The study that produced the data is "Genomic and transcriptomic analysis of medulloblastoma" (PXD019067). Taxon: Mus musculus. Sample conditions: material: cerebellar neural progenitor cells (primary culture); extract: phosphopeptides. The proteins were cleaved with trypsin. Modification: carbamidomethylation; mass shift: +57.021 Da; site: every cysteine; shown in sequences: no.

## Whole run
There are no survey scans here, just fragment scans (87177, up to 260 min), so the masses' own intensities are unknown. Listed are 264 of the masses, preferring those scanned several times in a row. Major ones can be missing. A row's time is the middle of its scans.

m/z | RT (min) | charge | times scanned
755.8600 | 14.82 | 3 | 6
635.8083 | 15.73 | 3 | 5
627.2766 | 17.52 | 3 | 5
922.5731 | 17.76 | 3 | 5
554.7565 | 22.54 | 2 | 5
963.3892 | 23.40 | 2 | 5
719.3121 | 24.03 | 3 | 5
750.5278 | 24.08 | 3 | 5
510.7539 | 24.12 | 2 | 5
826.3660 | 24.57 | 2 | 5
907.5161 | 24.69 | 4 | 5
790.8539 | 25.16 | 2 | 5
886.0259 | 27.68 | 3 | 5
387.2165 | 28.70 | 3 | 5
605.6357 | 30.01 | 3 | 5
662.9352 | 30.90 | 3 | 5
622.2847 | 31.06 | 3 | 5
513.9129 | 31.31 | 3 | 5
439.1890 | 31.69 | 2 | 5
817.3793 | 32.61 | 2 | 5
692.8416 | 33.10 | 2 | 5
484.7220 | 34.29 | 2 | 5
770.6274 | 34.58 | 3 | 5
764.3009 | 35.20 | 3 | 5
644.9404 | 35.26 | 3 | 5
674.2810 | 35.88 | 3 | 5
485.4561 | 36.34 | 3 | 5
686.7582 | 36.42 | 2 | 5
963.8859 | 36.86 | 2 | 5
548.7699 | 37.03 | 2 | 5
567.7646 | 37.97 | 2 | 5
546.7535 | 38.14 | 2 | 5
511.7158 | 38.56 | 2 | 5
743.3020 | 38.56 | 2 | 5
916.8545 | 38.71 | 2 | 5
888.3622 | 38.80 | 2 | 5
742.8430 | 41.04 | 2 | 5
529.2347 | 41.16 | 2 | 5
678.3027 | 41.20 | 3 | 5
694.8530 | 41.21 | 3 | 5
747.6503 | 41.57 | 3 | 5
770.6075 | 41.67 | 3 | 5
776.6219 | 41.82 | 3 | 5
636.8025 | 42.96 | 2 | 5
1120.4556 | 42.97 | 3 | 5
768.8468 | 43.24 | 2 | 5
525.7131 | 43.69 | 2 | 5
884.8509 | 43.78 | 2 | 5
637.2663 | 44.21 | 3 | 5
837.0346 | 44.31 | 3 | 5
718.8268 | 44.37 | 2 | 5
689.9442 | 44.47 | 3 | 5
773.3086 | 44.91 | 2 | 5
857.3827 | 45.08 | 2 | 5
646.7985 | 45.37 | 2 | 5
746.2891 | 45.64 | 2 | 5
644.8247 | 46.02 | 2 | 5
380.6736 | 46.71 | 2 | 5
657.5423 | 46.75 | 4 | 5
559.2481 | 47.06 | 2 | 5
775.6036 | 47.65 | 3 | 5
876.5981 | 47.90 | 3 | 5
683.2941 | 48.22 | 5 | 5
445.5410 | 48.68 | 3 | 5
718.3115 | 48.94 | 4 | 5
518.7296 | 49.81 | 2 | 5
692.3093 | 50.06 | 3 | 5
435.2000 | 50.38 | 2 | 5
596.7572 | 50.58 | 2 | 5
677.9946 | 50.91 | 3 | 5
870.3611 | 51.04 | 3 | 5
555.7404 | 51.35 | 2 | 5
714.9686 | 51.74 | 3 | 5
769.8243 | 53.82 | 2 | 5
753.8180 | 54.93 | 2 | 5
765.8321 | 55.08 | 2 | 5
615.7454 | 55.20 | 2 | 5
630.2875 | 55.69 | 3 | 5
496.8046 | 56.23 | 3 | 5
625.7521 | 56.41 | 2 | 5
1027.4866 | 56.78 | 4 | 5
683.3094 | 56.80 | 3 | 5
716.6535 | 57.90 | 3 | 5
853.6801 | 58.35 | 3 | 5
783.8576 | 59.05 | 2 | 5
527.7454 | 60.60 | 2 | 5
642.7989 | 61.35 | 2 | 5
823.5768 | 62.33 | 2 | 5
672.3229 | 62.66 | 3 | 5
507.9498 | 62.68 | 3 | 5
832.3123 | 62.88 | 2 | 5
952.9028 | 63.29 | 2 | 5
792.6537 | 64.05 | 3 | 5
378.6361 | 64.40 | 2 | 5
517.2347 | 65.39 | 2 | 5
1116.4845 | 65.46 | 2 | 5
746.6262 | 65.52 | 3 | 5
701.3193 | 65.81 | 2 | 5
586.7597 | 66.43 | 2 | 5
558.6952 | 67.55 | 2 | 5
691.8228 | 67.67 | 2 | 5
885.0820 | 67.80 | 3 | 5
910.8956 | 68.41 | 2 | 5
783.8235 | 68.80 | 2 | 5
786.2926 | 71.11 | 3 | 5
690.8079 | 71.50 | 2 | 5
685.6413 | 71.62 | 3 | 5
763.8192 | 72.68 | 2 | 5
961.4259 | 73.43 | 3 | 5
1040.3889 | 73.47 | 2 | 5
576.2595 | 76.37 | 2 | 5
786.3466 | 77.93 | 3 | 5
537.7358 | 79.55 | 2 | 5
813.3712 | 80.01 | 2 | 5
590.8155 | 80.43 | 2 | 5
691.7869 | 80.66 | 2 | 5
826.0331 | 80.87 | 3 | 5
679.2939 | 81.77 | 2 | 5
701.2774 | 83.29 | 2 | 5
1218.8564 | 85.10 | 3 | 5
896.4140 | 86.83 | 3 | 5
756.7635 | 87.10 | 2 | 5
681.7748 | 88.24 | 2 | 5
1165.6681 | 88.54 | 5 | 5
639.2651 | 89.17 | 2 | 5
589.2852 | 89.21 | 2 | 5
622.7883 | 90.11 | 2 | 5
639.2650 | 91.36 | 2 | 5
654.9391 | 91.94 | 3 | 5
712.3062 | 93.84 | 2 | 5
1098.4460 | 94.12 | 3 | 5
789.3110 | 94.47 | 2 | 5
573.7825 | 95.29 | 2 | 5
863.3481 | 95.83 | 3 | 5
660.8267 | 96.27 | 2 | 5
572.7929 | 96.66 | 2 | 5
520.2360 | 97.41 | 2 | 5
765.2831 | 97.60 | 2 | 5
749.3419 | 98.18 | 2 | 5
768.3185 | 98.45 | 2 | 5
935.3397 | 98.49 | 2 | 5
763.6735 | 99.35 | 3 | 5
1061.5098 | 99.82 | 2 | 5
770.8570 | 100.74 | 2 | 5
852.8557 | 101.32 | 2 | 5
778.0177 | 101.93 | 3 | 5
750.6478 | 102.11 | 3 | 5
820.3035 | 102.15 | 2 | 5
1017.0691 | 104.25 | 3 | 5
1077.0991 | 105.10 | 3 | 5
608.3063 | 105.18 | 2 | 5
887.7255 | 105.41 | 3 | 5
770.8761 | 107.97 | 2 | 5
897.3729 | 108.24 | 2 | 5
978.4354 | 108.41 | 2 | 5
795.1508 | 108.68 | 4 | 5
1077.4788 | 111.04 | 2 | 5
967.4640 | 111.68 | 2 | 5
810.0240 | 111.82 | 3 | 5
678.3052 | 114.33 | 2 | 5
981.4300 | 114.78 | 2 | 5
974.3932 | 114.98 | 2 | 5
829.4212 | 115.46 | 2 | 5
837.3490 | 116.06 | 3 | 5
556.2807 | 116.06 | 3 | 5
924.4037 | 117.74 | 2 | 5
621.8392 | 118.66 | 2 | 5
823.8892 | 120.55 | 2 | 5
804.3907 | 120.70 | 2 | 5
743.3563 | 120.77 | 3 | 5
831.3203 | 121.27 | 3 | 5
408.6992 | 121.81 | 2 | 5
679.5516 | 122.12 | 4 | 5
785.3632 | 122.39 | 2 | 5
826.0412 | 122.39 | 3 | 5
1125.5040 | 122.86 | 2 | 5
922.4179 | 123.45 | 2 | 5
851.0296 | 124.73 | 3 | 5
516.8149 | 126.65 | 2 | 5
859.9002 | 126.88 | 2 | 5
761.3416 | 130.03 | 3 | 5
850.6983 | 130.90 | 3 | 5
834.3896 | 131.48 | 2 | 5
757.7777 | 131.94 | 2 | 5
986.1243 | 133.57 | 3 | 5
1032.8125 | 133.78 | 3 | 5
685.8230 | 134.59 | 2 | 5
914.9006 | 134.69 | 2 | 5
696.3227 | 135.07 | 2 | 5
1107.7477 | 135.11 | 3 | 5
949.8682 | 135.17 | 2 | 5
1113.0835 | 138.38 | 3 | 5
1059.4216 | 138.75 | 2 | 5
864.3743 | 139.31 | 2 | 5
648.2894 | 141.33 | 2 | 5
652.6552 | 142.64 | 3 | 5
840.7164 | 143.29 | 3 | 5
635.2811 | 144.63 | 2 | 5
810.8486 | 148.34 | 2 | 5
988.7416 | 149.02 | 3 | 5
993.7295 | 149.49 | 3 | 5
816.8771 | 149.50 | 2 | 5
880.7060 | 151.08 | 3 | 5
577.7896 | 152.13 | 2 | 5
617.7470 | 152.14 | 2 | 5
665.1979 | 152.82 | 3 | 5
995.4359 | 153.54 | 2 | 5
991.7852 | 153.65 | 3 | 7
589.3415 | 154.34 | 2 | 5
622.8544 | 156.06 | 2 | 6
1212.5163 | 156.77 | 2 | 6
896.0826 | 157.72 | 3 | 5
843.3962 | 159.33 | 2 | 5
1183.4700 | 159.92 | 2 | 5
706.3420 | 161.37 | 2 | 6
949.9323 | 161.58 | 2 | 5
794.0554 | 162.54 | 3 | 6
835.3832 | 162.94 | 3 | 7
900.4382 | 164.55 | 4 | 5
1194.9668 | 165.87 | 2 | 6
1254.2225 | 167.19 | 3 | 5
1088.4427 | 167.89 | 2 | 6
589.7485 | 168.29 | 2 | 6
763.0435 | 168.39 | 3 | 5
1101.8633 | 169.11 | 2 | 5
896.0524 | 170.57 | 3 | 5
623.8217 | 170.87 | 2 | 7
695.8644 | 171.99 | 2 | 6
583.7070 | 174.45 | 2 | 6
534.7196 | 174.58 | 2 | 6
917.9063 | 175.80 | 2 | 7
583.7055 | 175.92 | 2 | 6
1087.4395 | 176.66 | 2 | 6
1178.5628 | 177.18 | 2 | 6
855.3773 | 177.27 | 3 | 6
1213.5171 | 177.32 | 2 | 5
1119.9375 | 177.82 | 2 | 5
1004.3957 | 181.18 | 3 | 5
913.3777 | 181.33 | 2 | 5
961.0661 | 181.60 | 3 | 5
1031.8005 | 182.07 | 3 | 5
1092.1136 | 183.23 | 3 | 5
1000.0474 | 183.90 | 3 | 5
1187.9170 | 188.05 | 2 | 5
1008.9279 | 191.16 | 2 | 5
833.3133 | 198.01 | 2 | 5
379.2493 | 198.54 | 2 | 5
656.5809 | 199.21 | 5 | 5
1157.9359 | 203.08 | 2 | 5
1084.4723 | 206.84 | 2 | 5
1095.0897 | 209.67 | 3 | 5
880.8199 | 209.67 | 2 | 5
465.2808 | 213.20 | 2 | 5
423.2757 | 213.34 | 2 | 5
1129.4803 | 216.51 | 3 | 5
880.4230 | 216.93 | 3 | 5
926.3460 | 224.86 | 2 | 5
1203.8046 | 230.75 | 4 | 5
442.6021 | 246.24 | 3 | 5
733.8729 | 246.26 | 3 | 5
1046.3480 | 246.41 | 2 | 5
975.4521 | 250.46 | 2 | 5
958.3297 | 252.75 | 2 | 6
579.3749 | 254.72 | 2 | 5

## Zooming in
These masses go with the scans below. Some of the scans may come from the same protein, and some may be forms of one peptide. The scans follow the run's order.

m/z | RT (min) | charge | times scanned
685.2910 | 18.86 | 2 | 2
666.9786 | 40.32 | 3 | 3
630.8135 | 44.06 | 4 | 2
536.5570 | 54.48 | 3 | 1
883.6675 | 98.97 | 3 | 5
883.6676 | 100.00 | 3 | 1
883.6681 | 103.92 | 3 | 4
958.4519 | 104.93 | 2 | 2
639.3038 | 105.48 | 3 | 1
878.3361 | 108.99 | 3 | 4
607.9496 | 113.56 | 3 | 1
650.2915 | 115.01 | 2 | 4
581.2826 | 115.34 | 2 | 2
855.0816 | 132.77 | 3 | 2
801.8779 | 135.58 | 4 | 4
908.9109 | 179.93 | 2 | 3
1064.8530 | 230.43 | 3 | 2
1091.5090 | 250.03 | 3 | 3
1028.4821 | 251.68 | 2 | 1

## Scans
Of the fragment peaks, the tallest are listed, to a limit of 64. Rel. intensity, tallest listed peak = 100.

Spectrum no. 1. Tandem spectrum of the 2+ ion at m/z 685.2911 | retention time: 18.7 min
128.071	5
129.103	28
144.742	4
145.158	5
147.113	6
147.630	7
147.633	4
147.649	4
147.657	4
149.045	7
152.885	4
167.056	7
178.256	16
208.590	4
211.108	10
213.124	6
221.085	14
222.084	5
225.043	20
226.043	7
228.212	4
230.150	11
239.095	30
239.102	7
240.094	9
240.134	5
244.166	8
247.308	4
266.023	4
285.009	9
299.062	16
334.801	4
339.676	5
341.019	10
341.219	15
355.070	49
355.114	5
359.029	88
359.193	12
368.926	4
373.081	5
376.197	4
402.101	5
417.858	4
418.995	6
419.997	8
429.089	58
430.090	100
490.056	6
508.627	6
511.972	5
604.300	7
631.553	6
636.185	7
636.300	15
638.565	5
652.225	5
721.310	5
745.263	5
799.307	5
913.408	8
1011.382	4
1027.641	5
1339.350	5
Top hit: TKEPDS[+79.9663]PSM[+15.9949]PGK
Match confidence: weak
Close rivals: TKEPDSPS[+79.9663]M[+15.9949]PGK (very weak)
Localization is not certain.
Protein: Retinoic acid-induced protein 1 (Rai1, Q61818)
Fragment annotation, assuming the first: 129.103 [y1-H2O]; 147.113 [y1]; 213.124 [b2-NH3]; 230.150 [b2]; 359.193 [b3]; 636.300 [precursor-H3PO4++]; 799.307 [y7]; 913.408 [y9-H3PO4]; 1011.382 [y9]

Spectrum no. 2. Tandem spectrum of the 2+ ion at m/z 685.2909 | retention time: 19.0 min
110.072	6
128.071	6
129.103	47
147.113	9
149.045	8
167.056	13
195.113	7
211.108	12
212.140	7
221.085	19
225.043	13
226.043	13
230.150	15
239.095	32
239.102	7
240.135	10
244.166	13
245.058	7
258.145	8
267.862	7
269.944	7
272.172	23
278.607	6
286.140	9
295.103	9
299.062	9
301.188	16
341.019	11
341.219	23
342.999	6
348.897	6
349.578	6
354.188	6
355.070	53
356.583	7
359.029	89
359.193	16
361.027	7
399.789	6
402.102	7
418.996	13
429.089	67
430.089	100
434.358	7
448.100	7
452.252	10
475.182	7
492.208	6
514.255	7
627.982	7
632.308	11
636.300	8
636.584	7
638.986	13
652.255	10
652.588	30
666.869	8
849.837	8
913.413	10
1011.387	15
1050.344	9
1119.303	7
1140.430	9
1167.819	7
Top hit: TKEPDS[+79.9663]PSM[+15.9949]PGK
Match confidence: strong
Protein: Retinoic acid-induced protein 1 (Rai1, Q61818)
Fragment annotation: 129.103 [y1-H2O]; 147.113 [y1]; 212.140 [b2-H2O]; 230.150 [b2]; 301.188 [y3]; 359.193 [b3]; 632.308 [y6]; 636.300 [precursor-H3PO4++]; 913.413 [y9-H3PO4]; 1011.387 [y9]; 1140.430 [y10]

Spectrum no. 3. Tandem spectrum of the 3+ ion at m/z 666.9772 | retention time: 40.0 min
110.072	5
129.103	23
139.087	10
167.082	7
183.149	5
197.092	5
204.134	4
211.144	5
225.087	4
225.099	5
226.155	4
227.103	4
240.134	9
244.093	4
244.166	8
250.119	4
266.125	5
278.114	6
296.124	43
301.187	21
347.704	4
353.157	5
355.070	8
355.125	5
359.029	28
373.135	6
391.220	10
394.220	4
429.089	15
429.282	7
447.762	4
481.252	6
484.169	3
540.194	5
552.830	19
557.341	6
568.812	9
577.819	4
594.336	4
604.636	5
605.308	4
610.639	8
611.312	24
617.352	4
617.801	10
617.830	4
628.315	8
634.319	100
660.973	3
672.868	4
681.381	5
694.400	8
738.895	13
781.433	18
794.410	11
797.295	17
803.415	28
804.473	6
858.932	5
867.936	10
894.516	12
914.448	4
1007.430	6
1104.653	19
Top hit: S[+79.9663]PEEDQEPIISHQKPGK
Match confidence: very strong
Protein: Elongin-A (Eloa, Q8CB77)
Fragment annotation: 110.072 [imm H]; 129.103 [y1-H2O]; 167.082 [b2-H3PO4]; 183.149 [int. PI-CO]; 204.134 [y2]; 211.144 [int. PI]; 225.099 [int. SH]; 226.155 [int. KP]; 227.103 [int. PE]; 244.093 [int. DQ]; 266.125 [int. HQ]; 296.124 [b3-H3PO4]; 301.187 [y3]; 347.704 [y6++]; 353.157 [int. SHQ]; 355.125 [int. EDQ-H2O]; 373.135 [int. EDQ]; 391.220 [y7++]; 394.220 [int. HQK]; 429.282 [y4]; 447.762 [y8++]; 481.252 [int. SHQK]; 540.194 [b5-H3PO4]; 552.830 [y10++]; 557.341 [y5]; 611.312 [y16+++]; 617.352 [y11++]; 634.319 [precursor-H3PO4+++]; 660.973 [precursor-H2O+++]; 672.868 [y12-NH3++]; 681.381 [y12++]; 694.400 [y6]; 738.895 [y13++]; 781.433 [y7]; 794.410 [y14-H2O++]; 797.295 [b7-H3PO4]; 803.415 [y14++]; 858.932 [y15-H2O++]; 867.936 [y15++]; 894.516 [y8]; 1007.430 [b9-H3PO4]; 1104.653 [y10]

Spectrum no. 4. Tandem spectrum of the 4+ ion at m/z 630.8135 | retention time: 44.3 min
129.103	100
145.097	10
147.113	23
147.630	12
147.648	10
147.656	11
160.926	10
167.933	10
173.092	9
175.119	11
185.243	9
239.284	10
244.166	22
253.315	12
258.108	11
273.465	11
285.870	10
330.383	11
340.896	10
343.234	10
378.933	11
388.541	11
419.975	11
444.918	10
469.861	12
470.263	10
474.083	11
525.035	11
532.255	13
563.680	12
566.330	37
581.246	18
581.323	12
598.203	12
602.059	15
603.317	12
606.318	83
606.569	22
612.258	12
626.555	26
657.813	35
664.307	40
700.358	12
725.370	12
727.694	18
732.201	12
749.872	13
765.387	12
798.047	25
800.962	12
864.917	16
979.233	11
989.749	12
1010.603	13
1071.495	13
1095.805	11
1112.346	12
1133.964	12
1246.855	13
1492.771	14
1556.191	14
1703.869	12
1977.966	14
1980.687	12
Top hit: KLEQEQEGEKDIATEKPGS[+79.9663]PVK
Match confidence: strong
Protein: Beta-adducin (Add2, Q9QYB8)
Fragment annotation: 129.103 [y1-H2O]; 147.113 [y1]; 343.234 [y3]; 566.330 [y6-H3PO4]; 606.318 [precursor-H3PO4++++]; 606.569 [precursor-H3PO4++++ isotope]; 626.555 [precursor-NH3++++]; 657.813 [b11++]; 664.307 [y6]; 725.370 [y13++]; 749.872 [b13++]; 798.047 [y21+++]; 864.917 [b15++]; 1071.495 [b9]

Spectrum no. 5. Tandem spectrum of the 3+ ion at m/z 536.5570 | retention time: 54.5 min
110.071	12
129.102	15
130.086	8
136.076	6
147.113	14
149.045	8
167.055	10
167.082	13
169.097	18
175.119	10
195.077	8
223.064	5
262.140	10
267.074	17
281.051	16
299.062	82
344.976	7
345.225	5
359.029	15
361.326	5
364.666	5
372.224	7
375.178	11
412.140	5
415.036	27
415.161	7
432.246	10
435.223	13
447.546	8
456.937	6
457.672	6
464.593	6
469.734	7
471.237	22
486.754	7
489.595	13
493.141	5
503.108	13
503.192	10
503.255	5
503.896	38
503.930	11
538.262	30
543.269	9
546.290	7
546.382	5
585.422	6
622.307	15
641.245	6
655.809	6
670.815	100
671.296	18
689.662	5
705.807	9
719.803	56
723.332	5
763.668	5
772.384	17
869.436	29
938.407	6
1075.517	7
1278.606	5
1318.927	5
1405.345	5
Top hit: VS[+79.9663]PAHS[+79.9663]PPENGLDK
Match confidence: very strong
Protein: Transducin-like enhancer protein 3 (Tle3, Q08122)
Fragment annotation: 110.071 [imm H]; 129.102 [y1-H2O]; 130.086 [y1-NH3]; 147.113 [y1]; 169.097 [b2-H3PO4]; 262.140 [y2]; 267.074 [b2]; 432.246 [y4]; 435.223 [y8++]; 469.734 [y9-H3PO4++]; 503.896 [precursor-H3PO4+++]; 538.262 [y10-H3PO4++]; 546.290 [y5]; 622.307 [y12-H3PO4++]; 641.245 [b6-H3PO4]; 671.296 [y12++]; 705.807 [y13-H3PO4++]; 772.384 [y7]; 869.436 [y8]; 1075.517 [y10-H3PO4]

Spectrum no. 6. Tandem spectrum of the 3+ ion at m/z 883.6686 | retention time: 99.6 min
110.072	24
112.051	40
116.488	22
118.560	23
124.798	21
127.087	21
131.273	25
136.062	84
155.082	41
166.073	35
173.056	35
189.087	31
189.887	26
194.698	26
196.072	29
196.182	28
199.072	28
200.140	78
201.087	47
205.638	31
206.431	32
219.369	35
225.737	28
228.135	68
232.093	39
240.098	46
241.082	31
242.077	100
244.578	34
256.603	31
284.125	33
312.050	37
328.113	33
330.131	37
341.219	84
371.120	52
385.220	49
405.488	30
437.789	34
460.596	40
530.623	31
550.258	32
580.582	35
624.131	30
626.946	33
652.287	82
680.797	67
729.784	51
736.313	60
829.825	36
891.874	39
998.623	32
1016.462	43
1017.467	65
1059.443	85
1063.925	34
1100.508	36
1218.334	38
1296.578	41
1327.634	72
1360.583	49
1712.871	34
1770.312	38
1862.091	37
Top hit: DGSEQTDEEAEGPFS[+79.9663]DDEM[+15.9949]VTHK
Match confidence: moderate
Close rivals: DGSEQTDEEAEGPFSDDEM[+15.9949]VT[+79.9663]HK (very weak)
Localization is not certain.
Protein: Receptor expression-enhancing protein 3 (Reep3, Q99KK1)
Fragment annotation, assuming the first: 110.072 [imm H]; 173.056 [b2]; 232.093 [a3]; 242.077 [b3-H2O]; 284.125 [int. EGP]; 330.131 [int. EEA]; 371.120 [b4-H2O]; 385.220 [y3]; 652.287 [y11-H3PO4++]; 680.797 [y12-H3PO4++]; 729.784 [y12++]; 829.825 [y14++]; 1059.443 [y9-H3PO4]; 1360.583 [y12-H3PO4]

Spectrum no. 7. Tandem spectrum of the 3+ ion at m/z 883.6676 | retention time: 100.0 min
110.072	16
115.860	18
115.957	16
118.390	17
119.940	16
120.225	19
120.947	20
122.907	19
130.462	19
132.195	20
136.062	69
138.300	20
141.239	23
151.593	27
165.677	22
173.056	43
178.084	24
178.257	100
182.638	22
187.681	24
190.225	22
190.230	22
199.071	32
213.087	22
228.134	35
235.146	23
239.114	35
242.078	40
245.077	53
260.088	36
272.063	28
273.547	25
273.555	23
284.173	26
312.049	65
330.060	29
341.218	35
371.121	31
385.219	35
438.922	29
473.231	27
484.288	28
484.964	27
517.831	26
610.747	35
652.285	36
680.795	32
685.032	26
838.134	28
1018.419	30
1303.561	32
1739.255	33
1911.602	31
Top hit: DGSEQTDEEAEGPFS[+79.9663]DDEM[+15.9949]VTHK
Match confidence: strong
Protein: Receptor expression-enhancing protein 3 (Reep3, Q99KK1)
Fragment annotation: 110.072 [imm H]; 173.056 [b2]; 242.078 [b3-H2O]; 260.088 [b3]; 284.173 [y2]; 371.121 [b4-H2O]; 385.219 [y3]; 484.288 [y4]; 652.285 [y11-H3PO4++]; 680.795 [y12-H3PO4++]; 1303.561 [y11-H3PO4]

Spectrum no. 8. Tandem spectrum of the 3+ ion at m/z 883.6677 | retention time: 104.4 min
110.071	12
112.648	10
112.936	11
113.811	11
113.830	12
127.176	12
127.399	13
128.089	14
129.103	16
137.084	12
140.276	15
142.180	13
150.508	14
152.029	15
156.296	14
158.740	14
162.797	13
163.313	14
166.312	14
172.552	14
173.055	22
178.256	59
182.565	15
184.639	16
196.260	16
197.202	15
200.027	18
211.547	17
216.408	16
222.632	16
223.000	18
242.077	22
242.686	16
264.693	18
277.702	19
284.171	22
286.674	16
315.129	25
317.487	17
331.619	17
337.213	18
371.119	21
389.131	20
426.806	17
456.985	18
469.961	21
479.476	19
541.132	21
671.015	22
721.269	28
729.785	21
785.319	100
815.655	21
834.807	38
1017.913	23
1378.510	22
Top hit: DGSEQTDEEAEGPFS[+79.9663]DDEM[+15.9949]VTHK
Match confidence: very weak
Close rivals: DGSEQTDEEAEGPFSDDEM[+15.9949]VT[+79.9663]HK (very weak)
Localization is not certain.
Protein: Receptor expression-enhancing protein 3 (Reep3, Q99KK1), if the peptide is right
Fragment annotation, assuming the first: 110.071 [imm H]; 129.103 [y1-H2O]; 173.055 [b2]; 242.077 [b3-H2O]; 284.171 [y2]; 371.119 [b4-H2O]; 389.131 [b4]; 721.269 [y12-NH3++]; 729.785 [y12++]; 1017.913 [y18-H3PO4++]

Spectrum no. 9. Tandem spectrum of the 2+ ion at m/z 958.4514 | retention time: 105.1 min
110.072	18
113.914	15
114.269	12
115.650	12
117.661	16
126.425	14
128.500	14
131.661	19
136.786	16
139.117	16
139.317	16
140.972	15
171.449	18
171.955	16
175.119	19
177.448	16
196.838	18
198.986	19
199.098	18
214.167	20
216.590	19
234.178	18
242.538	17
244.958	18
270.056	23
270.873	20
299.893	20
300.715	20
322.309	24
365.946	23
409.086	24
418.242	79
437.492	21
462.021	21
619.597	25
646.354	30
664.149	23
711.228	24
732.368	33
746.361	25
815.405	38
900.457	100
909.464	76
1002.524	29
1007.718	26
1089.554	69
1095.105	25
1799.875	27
Top hit: LGPSS[+79.9663]PAHSGALDLDGVSR
Match confidence: moderate
Close rivals: LGPS[+79.9663]SPAHSGALDLDGVSR (very weak)
Localization is not certain.
Protein: SH3 and PX domain-containing protein 2B (Sh3pxd2b, A2AAY5)
Fragment annotation, assuming the first: 110.072 [imm H]; 175.119 [y1]; 418.242 [y4]; 646.354 [y6]; 732.368 [y15-H3PO4++]; 909.464 [precursor-H3PO4++]; 1002.524 [y10]; 1089.554 [y11]

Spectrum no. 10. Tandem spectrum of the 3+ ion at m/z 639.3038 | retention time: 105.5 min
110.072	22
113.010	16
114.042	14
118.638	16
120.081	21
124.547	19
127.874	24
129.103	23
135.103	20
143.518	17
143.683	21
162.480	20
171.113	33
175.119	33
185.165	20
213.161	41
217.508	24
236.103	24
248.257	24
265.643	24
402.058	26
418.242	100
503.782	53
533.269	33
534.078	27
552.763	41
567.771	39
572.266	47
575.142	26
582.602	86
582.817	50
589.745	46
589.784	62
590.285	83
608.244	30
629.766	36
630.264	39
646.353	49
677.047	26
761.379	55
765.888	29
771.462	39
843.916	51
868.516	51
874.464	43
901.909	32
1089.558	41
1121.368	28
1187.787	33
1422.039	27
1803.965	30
Top hit: LGPSS[+79.9663]PAHSGALDLDGVSR
Match confidence: moderate
Close rivals: LGPS[+79.9663]SPAHSGALDLDGVSR (very weak)
Localization is not certain.
Protein: SH3 and PX domain-containing protein 2B (Sh3pxd2b, A2AAY5)
Fragment annotation, assuming the first: 110.072 [imm H]; 171.113 [b2]; 175.119 [y1]; 418.242 [y4]; 533.269 [y5]; 582.602 [y17+++]; 646.353 [y6]; 761.379 [y7]; 874.464 [y8]; 901.909 [y18++]; 1089.558 [y11]

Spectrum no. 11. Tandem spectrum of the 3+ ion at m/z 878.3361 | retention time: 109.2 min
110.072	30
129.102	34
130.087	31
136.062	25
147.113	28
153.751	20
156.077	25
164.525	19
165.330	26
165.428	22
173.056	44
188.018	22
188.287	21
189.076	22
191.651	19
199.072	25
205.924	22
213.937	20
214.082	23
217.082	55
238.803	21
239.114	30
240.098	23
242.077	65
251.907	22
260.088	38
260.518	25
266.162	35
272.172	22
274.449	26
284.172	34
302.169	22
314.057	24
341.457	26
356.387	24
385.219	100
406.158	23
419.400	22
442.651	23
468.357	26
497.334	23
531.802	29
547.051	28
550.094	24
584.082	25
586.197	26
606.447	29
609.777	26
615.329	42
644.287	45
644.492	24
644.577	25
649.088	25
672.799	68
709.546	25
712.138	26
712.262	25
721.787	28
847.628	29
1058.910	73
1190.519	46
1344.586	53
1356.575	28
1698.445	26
Compared with scan 7, the neutral mass is about 15.99 Da lighter. Shared peaks include scan 7's b2, b3, y2 and y3.
Top hit: DGSEQTDEEAEGPFS[+79.9663]DDEMVTHK
Match confidence: strong
Protein: Receptor expression-enhancing protein 3 (Reep3, Q99KK1)
Fragment annotation: 110.072 [imm H]; 129.102 [y1-H2O]; 130.087 [y1-NH3]; 147.113 [y1]; 173.056 [b2]; 242.077 [b3-H2O]; 260.088 [b3]; 266.162 [y2-H2O]; 284.172 [y2]; 385.219 [y3]; 615.329 [y5]; 644.287 [y11-H3PO4++]; 672.799 [y12-H3PO4++]; 721.787 [y12++]; 1058.910 [y18++]; 1190.519 [y10-H3PO4]; 1344.586 [y12-H3PO4]

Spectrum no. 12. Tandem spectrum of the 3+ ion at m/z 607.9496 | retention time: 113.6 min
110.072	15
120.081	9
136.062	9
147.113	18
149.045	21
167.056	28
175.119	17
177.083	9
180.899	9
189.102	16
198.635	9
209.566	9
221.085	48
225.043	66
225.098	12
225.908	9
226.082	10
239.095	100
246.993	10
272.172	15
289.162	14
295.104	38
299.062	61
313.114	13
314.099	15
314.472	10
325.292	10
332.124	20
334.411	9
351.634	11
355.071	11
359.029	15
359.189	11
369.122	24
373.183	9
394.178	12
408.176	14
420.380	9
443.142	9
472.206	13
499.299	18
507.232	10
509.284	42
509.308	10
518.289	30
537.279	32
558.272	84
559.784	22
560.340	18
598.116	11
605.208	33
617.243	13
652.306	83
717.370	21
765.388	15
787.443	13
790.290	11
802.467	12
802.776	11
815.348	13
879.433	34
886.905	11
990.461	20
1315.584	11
Top hit: SHS[+79.9663]VGGPLQNIDFSQR
Match confidence: strong
Close rivals: S[+79.9663]HSVGGPLQNIDFSQR (very weak)
Localization is not certain.
Protein: DENN domain-containing protein 4C (Dennd4c, A6H8H2)
Fragment annotation, assuming the first: 110.072 [imm H]; 120.081 [imm F]; 175.119 [y1]; 225.098 [b2]; 351.634 [b7++]; 359.189 [b8-H3PO4++]; 373.183 [y3-NH3]; 408.176 [b8++]; 472.206 [b9++]; 507.232 [b6-H3PO4]; 537.279 [y4]; 605.208 [b6]; 652.306 [y5]; 717.370 [b8-H3PO4]; 765.388 [y6]; 815.348 [b8]; 879.433 [y7]; 990.461 [y8-NH3]

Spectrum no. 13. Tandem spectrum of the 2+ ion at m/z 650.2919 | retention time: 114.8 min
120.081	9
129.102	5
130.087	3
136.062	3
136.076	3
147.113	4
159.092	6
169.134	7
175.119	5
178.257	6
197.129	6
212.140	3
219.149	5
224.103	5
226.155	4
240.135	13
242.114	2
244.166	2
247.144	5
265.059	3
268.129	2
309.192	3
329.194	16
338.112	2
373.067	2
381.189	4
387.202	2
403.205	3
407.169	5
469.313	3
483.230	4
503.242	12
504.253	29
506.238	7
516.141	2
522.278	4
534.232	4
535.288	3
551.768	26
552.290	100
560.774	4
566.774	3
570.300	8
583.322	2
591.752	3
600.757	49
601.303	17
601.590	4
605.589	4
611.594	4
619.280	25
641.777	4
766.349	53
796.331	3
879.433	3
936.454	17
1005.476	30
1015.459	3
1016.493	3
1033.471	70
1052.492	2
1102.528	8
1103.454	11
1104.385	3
Top hit: VPS[+79.9663]GLFDTNNR
Match confidence: very strong
Protein: DENN domain-containing protein 4C (Dennd4c, A6H8H2)
Fragment annotation: 120.081 [imm F]; 169.134 [a2]; 175.119 [y1]; 197.129 [b2]; 265.059 [int. PS[+79.9663]]; 338.112 [int. S[+79.9663]GL]; 403.205 [y3]; 503.242 [y9-H3PO4++]; 504.253 [y4]; 506.238 [a5]; 534.232 [b5]; 551.768 [y10-H3PO4++]; 583.322 [b6-H3PO4]; 591.752 [y10-H2O++]; 600.757 [y10++]; 601.303 [precursor-H3PO4++]; 619.280 [y5]; 641.777 [precursor-NH3++]; 766.349 [y6]; 796.331 [b7]; 879.433 [y7]; 936.454 [y8]; 1005.476 [y9-H3PO4]; 1102.528 [y10-H3PO4]; 1103.454 [y9]

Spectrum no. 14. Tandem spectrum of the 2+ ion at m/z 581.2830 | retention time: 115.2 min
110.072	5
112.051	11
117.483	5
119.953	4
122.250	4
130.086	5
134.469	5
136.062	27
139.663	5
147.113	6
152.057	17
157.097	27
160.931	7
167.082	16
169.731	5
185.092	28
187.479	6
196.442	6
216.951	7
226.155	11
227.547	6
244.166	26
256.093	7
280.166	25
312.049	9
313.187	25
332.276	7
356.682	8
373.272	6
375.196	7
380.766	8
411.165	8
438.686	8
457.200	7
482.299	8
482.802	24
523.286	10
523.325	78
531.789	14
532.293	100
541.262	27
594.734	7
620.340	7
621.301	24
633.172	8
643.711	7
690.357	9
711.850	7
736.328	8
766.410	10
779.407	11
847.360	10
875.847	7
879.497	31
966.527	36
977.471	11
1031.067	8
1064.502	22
Top hit: PSLQDPLS[+79.9663]PK
Match confidence: very strong
Protein: Retinoic acid-induced protein 1 (Rai1, Q61818)
Fragment annotation: 130.086 [y1-NH3]; 147.113 [y1]; 157.097 [a2]; 167.082 [b2-H2O]; 185.092 [b2]; 226.155 [y2-H2O]; 244.166 [y2]; 280.166 [b3-H2O]; 313.187 [y3-H3PO4]; 411.165 [y3]; 523.325 [y5-H3PO4]; 532.293 [precursor-H3PO4++]; 541.262 [b5]; 621.301 [y5]; 736.328 [y6]; 766.410 [y7-H3PO4]; 847.360 [y7-NH3]; 879.497 [y8-H3PO4]; 966.527 [y9-H3PO4]; 977.471 [y8]; 1064.502 [y9]

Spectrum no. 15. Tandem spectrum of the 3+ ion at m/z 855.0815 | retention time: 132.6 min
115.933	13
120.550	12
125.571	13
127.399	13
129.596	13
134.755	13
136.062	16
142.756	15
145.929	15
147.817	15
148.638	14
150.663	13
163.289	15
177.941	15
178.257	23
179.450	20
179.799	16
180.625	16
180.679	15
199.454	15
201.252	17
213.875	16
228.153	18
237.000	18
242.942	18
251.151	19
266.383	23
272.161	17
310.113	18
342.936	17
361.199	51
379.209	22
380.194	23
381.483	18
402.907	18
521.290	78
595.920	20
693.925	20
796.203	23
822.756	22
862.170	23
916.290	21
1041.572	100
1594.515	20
Top hit: HLQPTPEPQS[+79.9663]PTEPPAWGSSIVK
Match confidence: very weak
Close rivals: HLQPT[+79.9663]PEPQSPTEPPAWGSSIVK (very weak)
Localization is not certain.
Protein: DENN domain-containing protein 4C (Dennd4c, A6H8H2), if the peptide is right
Fragment annotation, assuming the first: 251.151 [b2]; 361.199 [b3-H2O]; 379.209 [b3]; 521.290 [y10++]; 1041.572 [y10]

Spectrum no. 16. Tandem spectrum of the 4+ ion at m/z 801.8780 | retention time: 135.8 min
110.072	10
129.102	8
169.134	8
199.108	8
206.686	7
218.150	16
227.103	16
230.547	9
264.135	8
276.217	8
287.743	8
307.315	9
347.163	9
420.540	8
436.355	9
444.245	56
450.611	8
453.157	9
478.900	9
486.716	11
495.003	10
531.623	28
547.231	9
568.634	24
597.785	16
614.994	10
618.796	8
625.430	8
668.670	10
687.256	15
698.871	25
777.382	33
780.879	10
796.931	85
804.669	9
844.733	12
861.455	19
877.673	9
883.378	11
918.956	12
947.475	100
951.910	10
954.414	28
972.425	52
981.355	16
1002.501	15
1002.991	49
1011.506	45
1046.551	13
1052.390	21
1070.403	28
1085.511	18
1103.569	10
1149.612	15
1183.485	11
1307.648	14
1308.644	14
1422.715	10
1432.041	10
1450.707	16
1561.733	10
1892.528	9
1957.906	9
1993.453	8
Top hit: S[+79.9663]FSMHDLTAIQGDEPVGHRPYQTLPEAK
Match confidence: moderate
Close rivals: SFS[+79.9663]MHDLTAIQGDEPVGHRPYQTLPEAK (very weak)
Localization is not certain.
Protein: Receptor expression-enhancing protein 3 (Reep3, Q99KK1)
Fragment annotation, assuming the first: 110.072 [imm H]; 129.102 [y1-H2O]; 199.108 [int. EP-CO]; 218.150 [y2]; 227.103 [int. EP]; 444.245 [y4]; 486.716 [b9-H3PO4++]; 531.623 [y14+++]; 687.256 [b6-H3PO4]; 698.871 [y12++]; 777.382 [precursor-H3PO4++++]; 796.931 [y14++]; 861.455 [y15++]; 947.475 [y17++]; 972.425 [b9-H3PO4]; 981.355 [b8-H2O]; 1002.501 [y18-H2O++]; 1002.991 [y18-NH3++]; 1011.506 [y18++]; 1046.551 [y9]; 1052.390 [b9-H2O]; 1070.403 [b9]; 1085.511 [b10-H3PO4]; 1103.569 [y20++]; 1183.485 [b10]

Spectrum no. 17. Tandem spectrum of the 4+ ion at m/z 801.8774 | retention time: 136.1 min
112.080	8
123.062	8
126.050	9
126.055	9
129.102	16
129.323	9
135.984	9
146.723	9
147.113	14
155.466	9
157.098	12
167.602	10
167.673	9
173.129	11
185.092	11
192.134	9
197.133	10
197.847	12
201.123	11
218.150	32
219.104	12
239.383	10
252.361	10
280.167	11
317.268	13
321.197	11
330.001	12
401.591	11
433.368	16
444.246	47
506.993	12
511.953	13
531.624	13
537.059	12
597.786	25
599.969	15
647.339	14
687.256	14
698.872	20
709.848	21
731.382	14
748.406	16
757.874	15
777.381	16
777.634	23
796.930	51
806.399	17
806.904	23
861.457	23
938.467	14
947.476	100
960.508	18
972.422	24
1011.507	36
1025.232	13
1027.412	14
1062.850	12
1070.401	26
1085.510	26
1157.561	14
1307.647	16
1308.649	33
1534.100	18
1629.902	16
Top hit: S[+79.9663]FSMHDLTAIQGDEPVGHRPYQTLPEAK
Match confidence: moderate
Close rivals: SFS[+79.9663]MHDLTAIQGDEPVGHRPYQTLPEAK (very weak)
Localization is not certain.
Protein: Receptor expression-enhancing protein 3 (Reep3, Q99KK1)
Fragment annotation, assuming the first: 129.102 [y1-H2O]; 147.113 [y1]; 157.098 [int. VG]; 201.123 [y2-NH3]; 218.150 [y2]; 444.246 [y4]; 531.624 [y14+++]; 687.256 [b6-H3PO4]; 698.872 [y12++]; 748.406 [y13++]; 777.381 [precursor-H3PO4++++]; 777.634 [precursor-H3PO4++++ isotope]; 796.930 [y14++]; 861.457 [y15++]; 938.467 [y17-H2O++]; 947.476 [y17++]; 972.422 [b9-H3PO4]; 1011.507 [y18++]; 1070.401 [b9]; 1085.510 [b10-H3PO4]

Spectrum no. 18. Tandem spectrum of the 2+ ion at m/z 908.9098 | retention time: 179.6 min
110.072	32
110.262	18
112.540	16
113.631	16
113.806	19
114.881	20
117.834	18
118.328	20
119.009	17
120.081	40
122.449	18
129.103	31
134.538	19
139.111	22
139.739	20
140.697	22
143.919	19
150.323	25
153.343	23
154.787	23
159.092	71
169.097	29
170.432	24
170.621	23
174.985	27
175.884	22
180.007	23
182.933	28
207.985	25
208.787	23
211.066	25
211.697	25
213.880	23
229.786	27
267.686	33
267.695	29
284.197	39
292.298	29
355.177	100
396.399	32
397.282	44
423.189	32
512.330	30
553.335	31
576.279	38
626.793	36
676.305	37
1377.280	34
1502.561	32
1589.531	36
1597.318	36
Top hit: APWIPPNPTS[+79.9663]PPAS[+79.9663]PK
Match confidence: weak
Close rivals: APWIPPNPT[+79.9663]SPPAS[+79.9663]PK (very weak)
Localization is not certain.
Protein: Protein moonraker (Kiaa0753, Q6A000), if the peptide is right
Fragment annotation, assuming the first: 129.103 [y1-H2O]; 159.092 [imm W]; 169.097 [b2]; 355.177 [b3]; 676.305 [y6]

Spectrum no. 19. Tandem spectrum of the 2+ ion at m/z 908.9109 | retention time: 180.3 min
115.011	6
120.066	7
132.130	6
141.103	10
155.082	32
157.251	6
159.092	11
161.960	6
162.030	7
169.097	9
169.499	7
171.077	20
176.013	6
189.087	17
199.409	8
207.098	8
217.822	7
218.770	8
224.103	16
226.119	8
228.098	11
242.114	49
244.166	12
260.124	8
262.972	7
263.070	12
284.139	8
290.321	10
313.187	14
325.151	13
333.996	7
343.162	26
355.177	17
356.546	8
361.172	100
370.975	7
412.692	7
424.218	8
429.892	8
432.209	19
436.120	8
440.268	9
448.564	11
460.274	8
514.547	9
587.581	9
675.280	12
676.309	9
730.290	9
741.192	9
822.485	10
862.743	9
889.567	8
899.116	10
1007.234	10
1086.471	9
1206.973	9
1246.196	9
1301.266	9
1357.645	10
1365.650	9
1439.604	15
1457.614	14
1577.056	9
Top hit: APWIPPNPTS[+79.9663]PPAS[+79.9663]PK
Match confidence: moderate
Close rivals: APWIPPNPT[+79.9663]SPPAS[+79.9663]PK (very weak)
Localization is not certain.
Protein: Protein moonraker (Kiaa0753, Q6A000)
Fragment annotation, assuming the first: 141.103 [a2]; 159.092 [imm W]; 169.097 [b2]; 244.166 [y2]; 313.187 [y3-H3PO4]; 355.177 [b3]; 675.280 [y12++]; 676.309 [y6]

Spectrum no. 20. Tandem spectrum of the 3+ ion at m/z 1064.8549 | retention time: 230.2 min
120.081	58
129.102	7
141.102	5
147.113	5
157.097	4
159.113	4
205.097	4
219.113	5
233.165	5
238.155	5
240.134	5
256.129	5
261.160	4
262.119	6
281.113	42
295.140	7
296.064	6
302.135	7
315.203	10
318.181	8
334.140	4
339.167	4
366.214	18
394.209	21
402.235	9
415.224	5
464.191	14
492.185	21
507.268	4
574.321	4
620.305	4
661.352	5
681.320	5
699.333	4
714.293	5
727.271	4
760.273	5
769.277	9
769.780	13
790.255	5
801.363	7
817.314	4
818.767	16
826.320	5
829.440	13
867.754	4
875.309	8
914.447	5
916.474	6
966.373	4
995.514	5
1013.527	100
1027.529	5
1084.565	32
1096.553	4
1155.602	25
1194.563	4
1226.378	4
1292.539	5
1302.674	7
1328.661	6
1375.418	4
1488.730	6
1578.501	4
Top hit: GAS[+79.9663]PVPESSLTADLLSVDAFAAPSPASTASPAK
Match confidence: very strong
Protein: Clathrin coat assembly protein AP180 (Snap91, Q61548)
Fragment annotation: 120.081 [imm F]; 129.102 [y1-H2O]; 147.113 [y1]; 219.113 [int. AF]; 240.134 [int. AAP]; 256.129 [int. APS]; 295.140 [b4-H3PO4]; 296.064 [b3]; 302.135 [int. SVD]; 315.203 [y3]; 334.140 [int. DAF]; 394.209 [b5-H3PO4]; 402.235 [y4]; 415.224 [y9++]; 464.191 [a5]; 492.185 [b5]; 507.268 [y11++]; 574.321 [y6]; 620.305 [b7-H3PO4]; 661.352 [y7]; 829.440 [y9]; 916.474 [y10]; 995.514 [y11-H2O]; 1013.527 [y11]; 1084.565 [y12]; 1155.602 [y13]; 1194.563 [b13-H3PO4]; 1292.539 [b13]; 1302.674 [y14]; 1488.730 [y16]

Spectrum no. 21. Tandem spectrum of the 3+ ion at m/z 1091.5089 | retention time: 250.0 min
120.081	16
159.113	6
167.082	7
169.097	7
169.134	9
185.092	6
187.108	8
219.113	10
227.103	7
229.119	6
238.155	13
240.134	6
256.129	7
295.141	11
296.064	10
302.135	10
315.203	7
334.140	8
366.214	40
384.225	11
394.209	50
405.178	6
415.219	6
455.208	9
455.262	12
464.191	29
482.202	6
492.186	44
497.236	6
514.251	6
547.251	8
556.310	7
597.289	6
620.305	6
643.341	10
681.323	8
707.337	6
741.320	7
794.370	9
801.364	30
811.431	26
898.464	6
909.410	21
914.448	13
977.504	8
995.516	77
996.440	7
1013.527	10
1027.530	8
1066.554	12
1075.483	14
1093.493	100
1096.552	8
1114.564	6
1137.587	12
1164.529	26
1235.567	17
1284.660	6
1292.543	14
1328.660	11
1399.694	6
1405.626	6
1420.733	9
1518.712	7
Relative to scan 20, this peptide measures about 79.96 Da heavier. Recurring here: that scan's b3, b5, b13 and y3. Shifted by that mass, divided by the ion's charge: that scan's y4 to 482.202, y7 to 741.320, y9 to 909.410, y9++ to 455.208, y10 to 996.440.
Top hit: GAS[+79.9663]PVPESSLTADLLSVDAFAAPSPASTAS[+79.9663]PAK
Match confidence: very strong
Protein: Clathrin coat assembly protein AP180 (Snap91, Q61548)
Fragment annotation: 120.081 [imm F]; 159.113 [int. SV-CO]; 167.082 [int. PS-H2O]; 169.097 [int. AP]; 185.092 [int. PS]; 187.108 [int. SV]; 219.113 [int. AF]; 227.103 [int. PE]; 229.119 [int. DL]; 240.134 [int. AAP]; 256.129 [int. APS]; 295.141 [b4-H3PO4]; 296.064 [b3]; 302.135 [int. SVD]; 315.203 [y3]; 334.140 [int. DAF]; 384.225 [y4-H3PO4]; 394.209 [b5-H3PO4]; 405.178 [int. DAFA]; 415.219 [int. LSVD]; 455.208 [y9++]; 455.262 [y5-H3PO4]; 464.191 [y4-H2O]; 482.202 [y4]; 492.186 [b5]; 514.251 [int. PESSL]; 547.251 [y11++]; 556.310 [y6-H3PO4]; 597.289 [int. PVPESS]; 620.305 [b7-H3PO4]; 643.341 [y7-H3PO4]; 707.337 [b8-H3PO4]; 741.320 [y7]; 794.370 [b9-H3PO4]; 811.431 [y9-H3PO4]; 898.464 [y10-H3PO4]; 909.410 [y9]; 995.516 [y11-H3PO4]; 996.440 [y10]; 1066.554 [y12-H3PO4]; 1075.483 [y11-H2O]; 1093.493 [y11]; 1137.587 [y13-H3PO4]; 1164.529 [y12]; 1235.567 [y13]; 1284.660 [y14-H3PO4]; 1292.543 [b13]; 1405.626 [b14]; 1420.733 [b15-H3PO4]; 1518.712 [b15]

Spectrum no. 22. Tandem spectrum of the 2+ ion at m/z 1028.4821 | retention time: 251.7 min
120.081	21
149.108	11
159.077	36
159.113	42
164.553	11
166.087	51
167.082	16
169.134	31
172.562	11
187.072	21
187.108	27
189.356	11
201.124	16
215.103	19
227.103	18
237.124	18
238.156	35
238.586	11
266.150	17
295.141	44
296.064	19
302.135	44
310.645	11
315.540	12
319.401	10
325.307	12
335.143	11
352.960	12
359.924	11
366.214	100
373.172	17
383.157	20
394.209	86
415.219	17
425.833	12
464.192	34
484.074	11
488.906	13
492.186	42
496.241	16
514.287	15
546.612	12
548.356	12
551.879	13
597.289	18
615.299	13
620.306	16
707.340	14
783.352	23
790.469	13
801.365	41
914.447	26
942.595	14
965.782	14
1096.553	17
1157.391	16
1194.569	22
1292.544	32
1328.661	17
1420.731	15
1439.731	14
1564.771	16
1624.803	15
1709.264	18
Against scan 20, this peptide measures about 1136.59 Da lighter. The peaks in common include scan 20's b3, b5 and b13. Shifted by that mass: scan 20's y14 to 166.087 (y1 here).
Top hit: GAS[+79.9663]PVPESSLTADLLSVDAF
Match confidence: strong
Protein: Clathrin coat assembly protein AP180 (Snap91, Q61548)
Fragment annotation: 120.081 [imm F]; 166.087 [y1]; 237.124 [y2]; 295.141 [b4-H3PO4]; 296.064 [b3]; 302.135 [int. SVD]; 373.172 [int. SVDA]; 394.209 [b5-H3PO4]; 415.219 [int. LSVD]; 464.192 [a5]; 492.186 [b5]; 597.289 [int. PVPESS]; 615.299 [int. PESSLT]; 620.306 [b7-H3PO4]; 707.340 [b8-H3PO4]; 1194.569 [b13-H3PO4]; 1292.544 [b13]; 1420.731 [b15-H3PO4]; 1564.771 [y15]

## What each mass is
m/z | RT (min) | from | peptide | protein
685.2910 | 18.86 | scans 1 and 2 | TKEPDS[+79.9663]PSM[+15.9949]PGK | Rai1
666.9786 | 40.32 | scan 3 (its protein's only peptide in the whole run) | S[+79.9663]PEEDQEPIISHQKPGK | Eloa (rests on one peptide)
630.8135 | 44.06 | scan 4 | KLEQEQEGEKDIATEKPGS[+79.9663]PVK | Add2
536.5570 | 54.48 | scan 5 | VS[+79.9663]PAHS[+79.9663]PPENGLDK | Tle3
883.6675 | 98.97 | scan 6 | DGSEQTDEEAEGPFS[+79.9663]DDEM[+15.9949]VTHK (site uncertain) | Reep3
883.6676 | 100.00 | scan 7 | DGSEQTDEEAEGPFS[+79.9663]DDEM[+15.9949]VTHK | Reep3
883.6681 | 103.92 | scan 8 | DGSEQTDEEAEGPFS[+79.9663]DDEM[+15.9949]VTHK (only a guess) | Reep3, if the peptide is right
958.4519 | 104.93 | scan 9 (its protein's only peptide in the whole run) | LGPSS[+79.9663]PAHSGALDLDGVSR (site uncertain) | Sh3pxd2b (rests on one peptide)
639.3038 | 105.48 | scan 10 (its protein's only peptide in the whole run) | LGPSS[+79.9663]PAHSGALDLDGVSR (site uncertain) | Sh3pxd2b (rests on one peptide)
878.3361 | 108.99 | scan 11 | DGSEQTDEEAEGPFS[+79.9663]DDEMVTHK | Reep3
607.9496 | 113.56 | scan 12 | SHS[+79.9663]VGGPLQNIDFSQR (site uncertain) | Dennd4c
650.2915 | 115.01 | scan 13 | VPS[+79.9663]GLFDTNNR | Dennd4c
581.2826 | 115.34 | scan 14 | PSLQDPLS[+79.9663]PK | Rai1
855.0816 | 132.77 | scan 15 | HLQPTPEPQS[+79.9663]PTEPPAWGSSIVK (only a guess) | Dennd4c, if the peptide is right
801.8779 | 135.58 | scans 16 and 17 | S[+79.9663]FSMHDLTAIQGDEPVGHRPYQTLPEAK (site uncertain) | Reep3
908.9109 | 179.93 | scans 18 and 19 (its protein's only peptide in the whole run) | APWIPPNPTS[+79.9663]PPAS[+79.9663]PK (site uncertain) | Kiaa0753 (rests on one peptide)
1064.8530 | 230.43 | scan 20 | GAS[+79.9663]PVPESSLTADLLSVDAFAAPSPASTASPAK | Snap91
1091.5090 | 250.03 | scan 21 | GAS[+79.9663]PVPESSLTADLLSVDAFAAPSPASTAS[+79.9663]PAK | Snap91
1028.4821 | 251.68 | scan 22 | GAS[+79.9663]PVPESSLTADLLSVDAF | Snap91

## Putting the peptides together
- Scans 1, 2 and 14: 2 peptides of Retinoic acid-induced protein 1 (Rai1, Q61818). These scans cover residues 868-877 and 1111-1122 of its 1889 residues.
- Scans 6, 7, 11, 16 and 17: 2 peptides of Receptor expression-enhancing protein 3 (Reep3, Q99KK1). These scans cover residues 150-177 and 195-217 of its 254 residues. Scan 8 may belong here too.
- Scans 12 and 13: 2 peptides of DENN domain-containing protein 4C (Dennd4c, A6H8H2). These scans cover residues 985-995 and 1635-1650 of its 1906 residues. Scan 15 may belong here too.
- Scans 20, 21 and 22: 2 peptides of Clathrin coat assembly protein AP180 (Snap91, Q61548). These scans cover residues 598-630 of its 901 residues.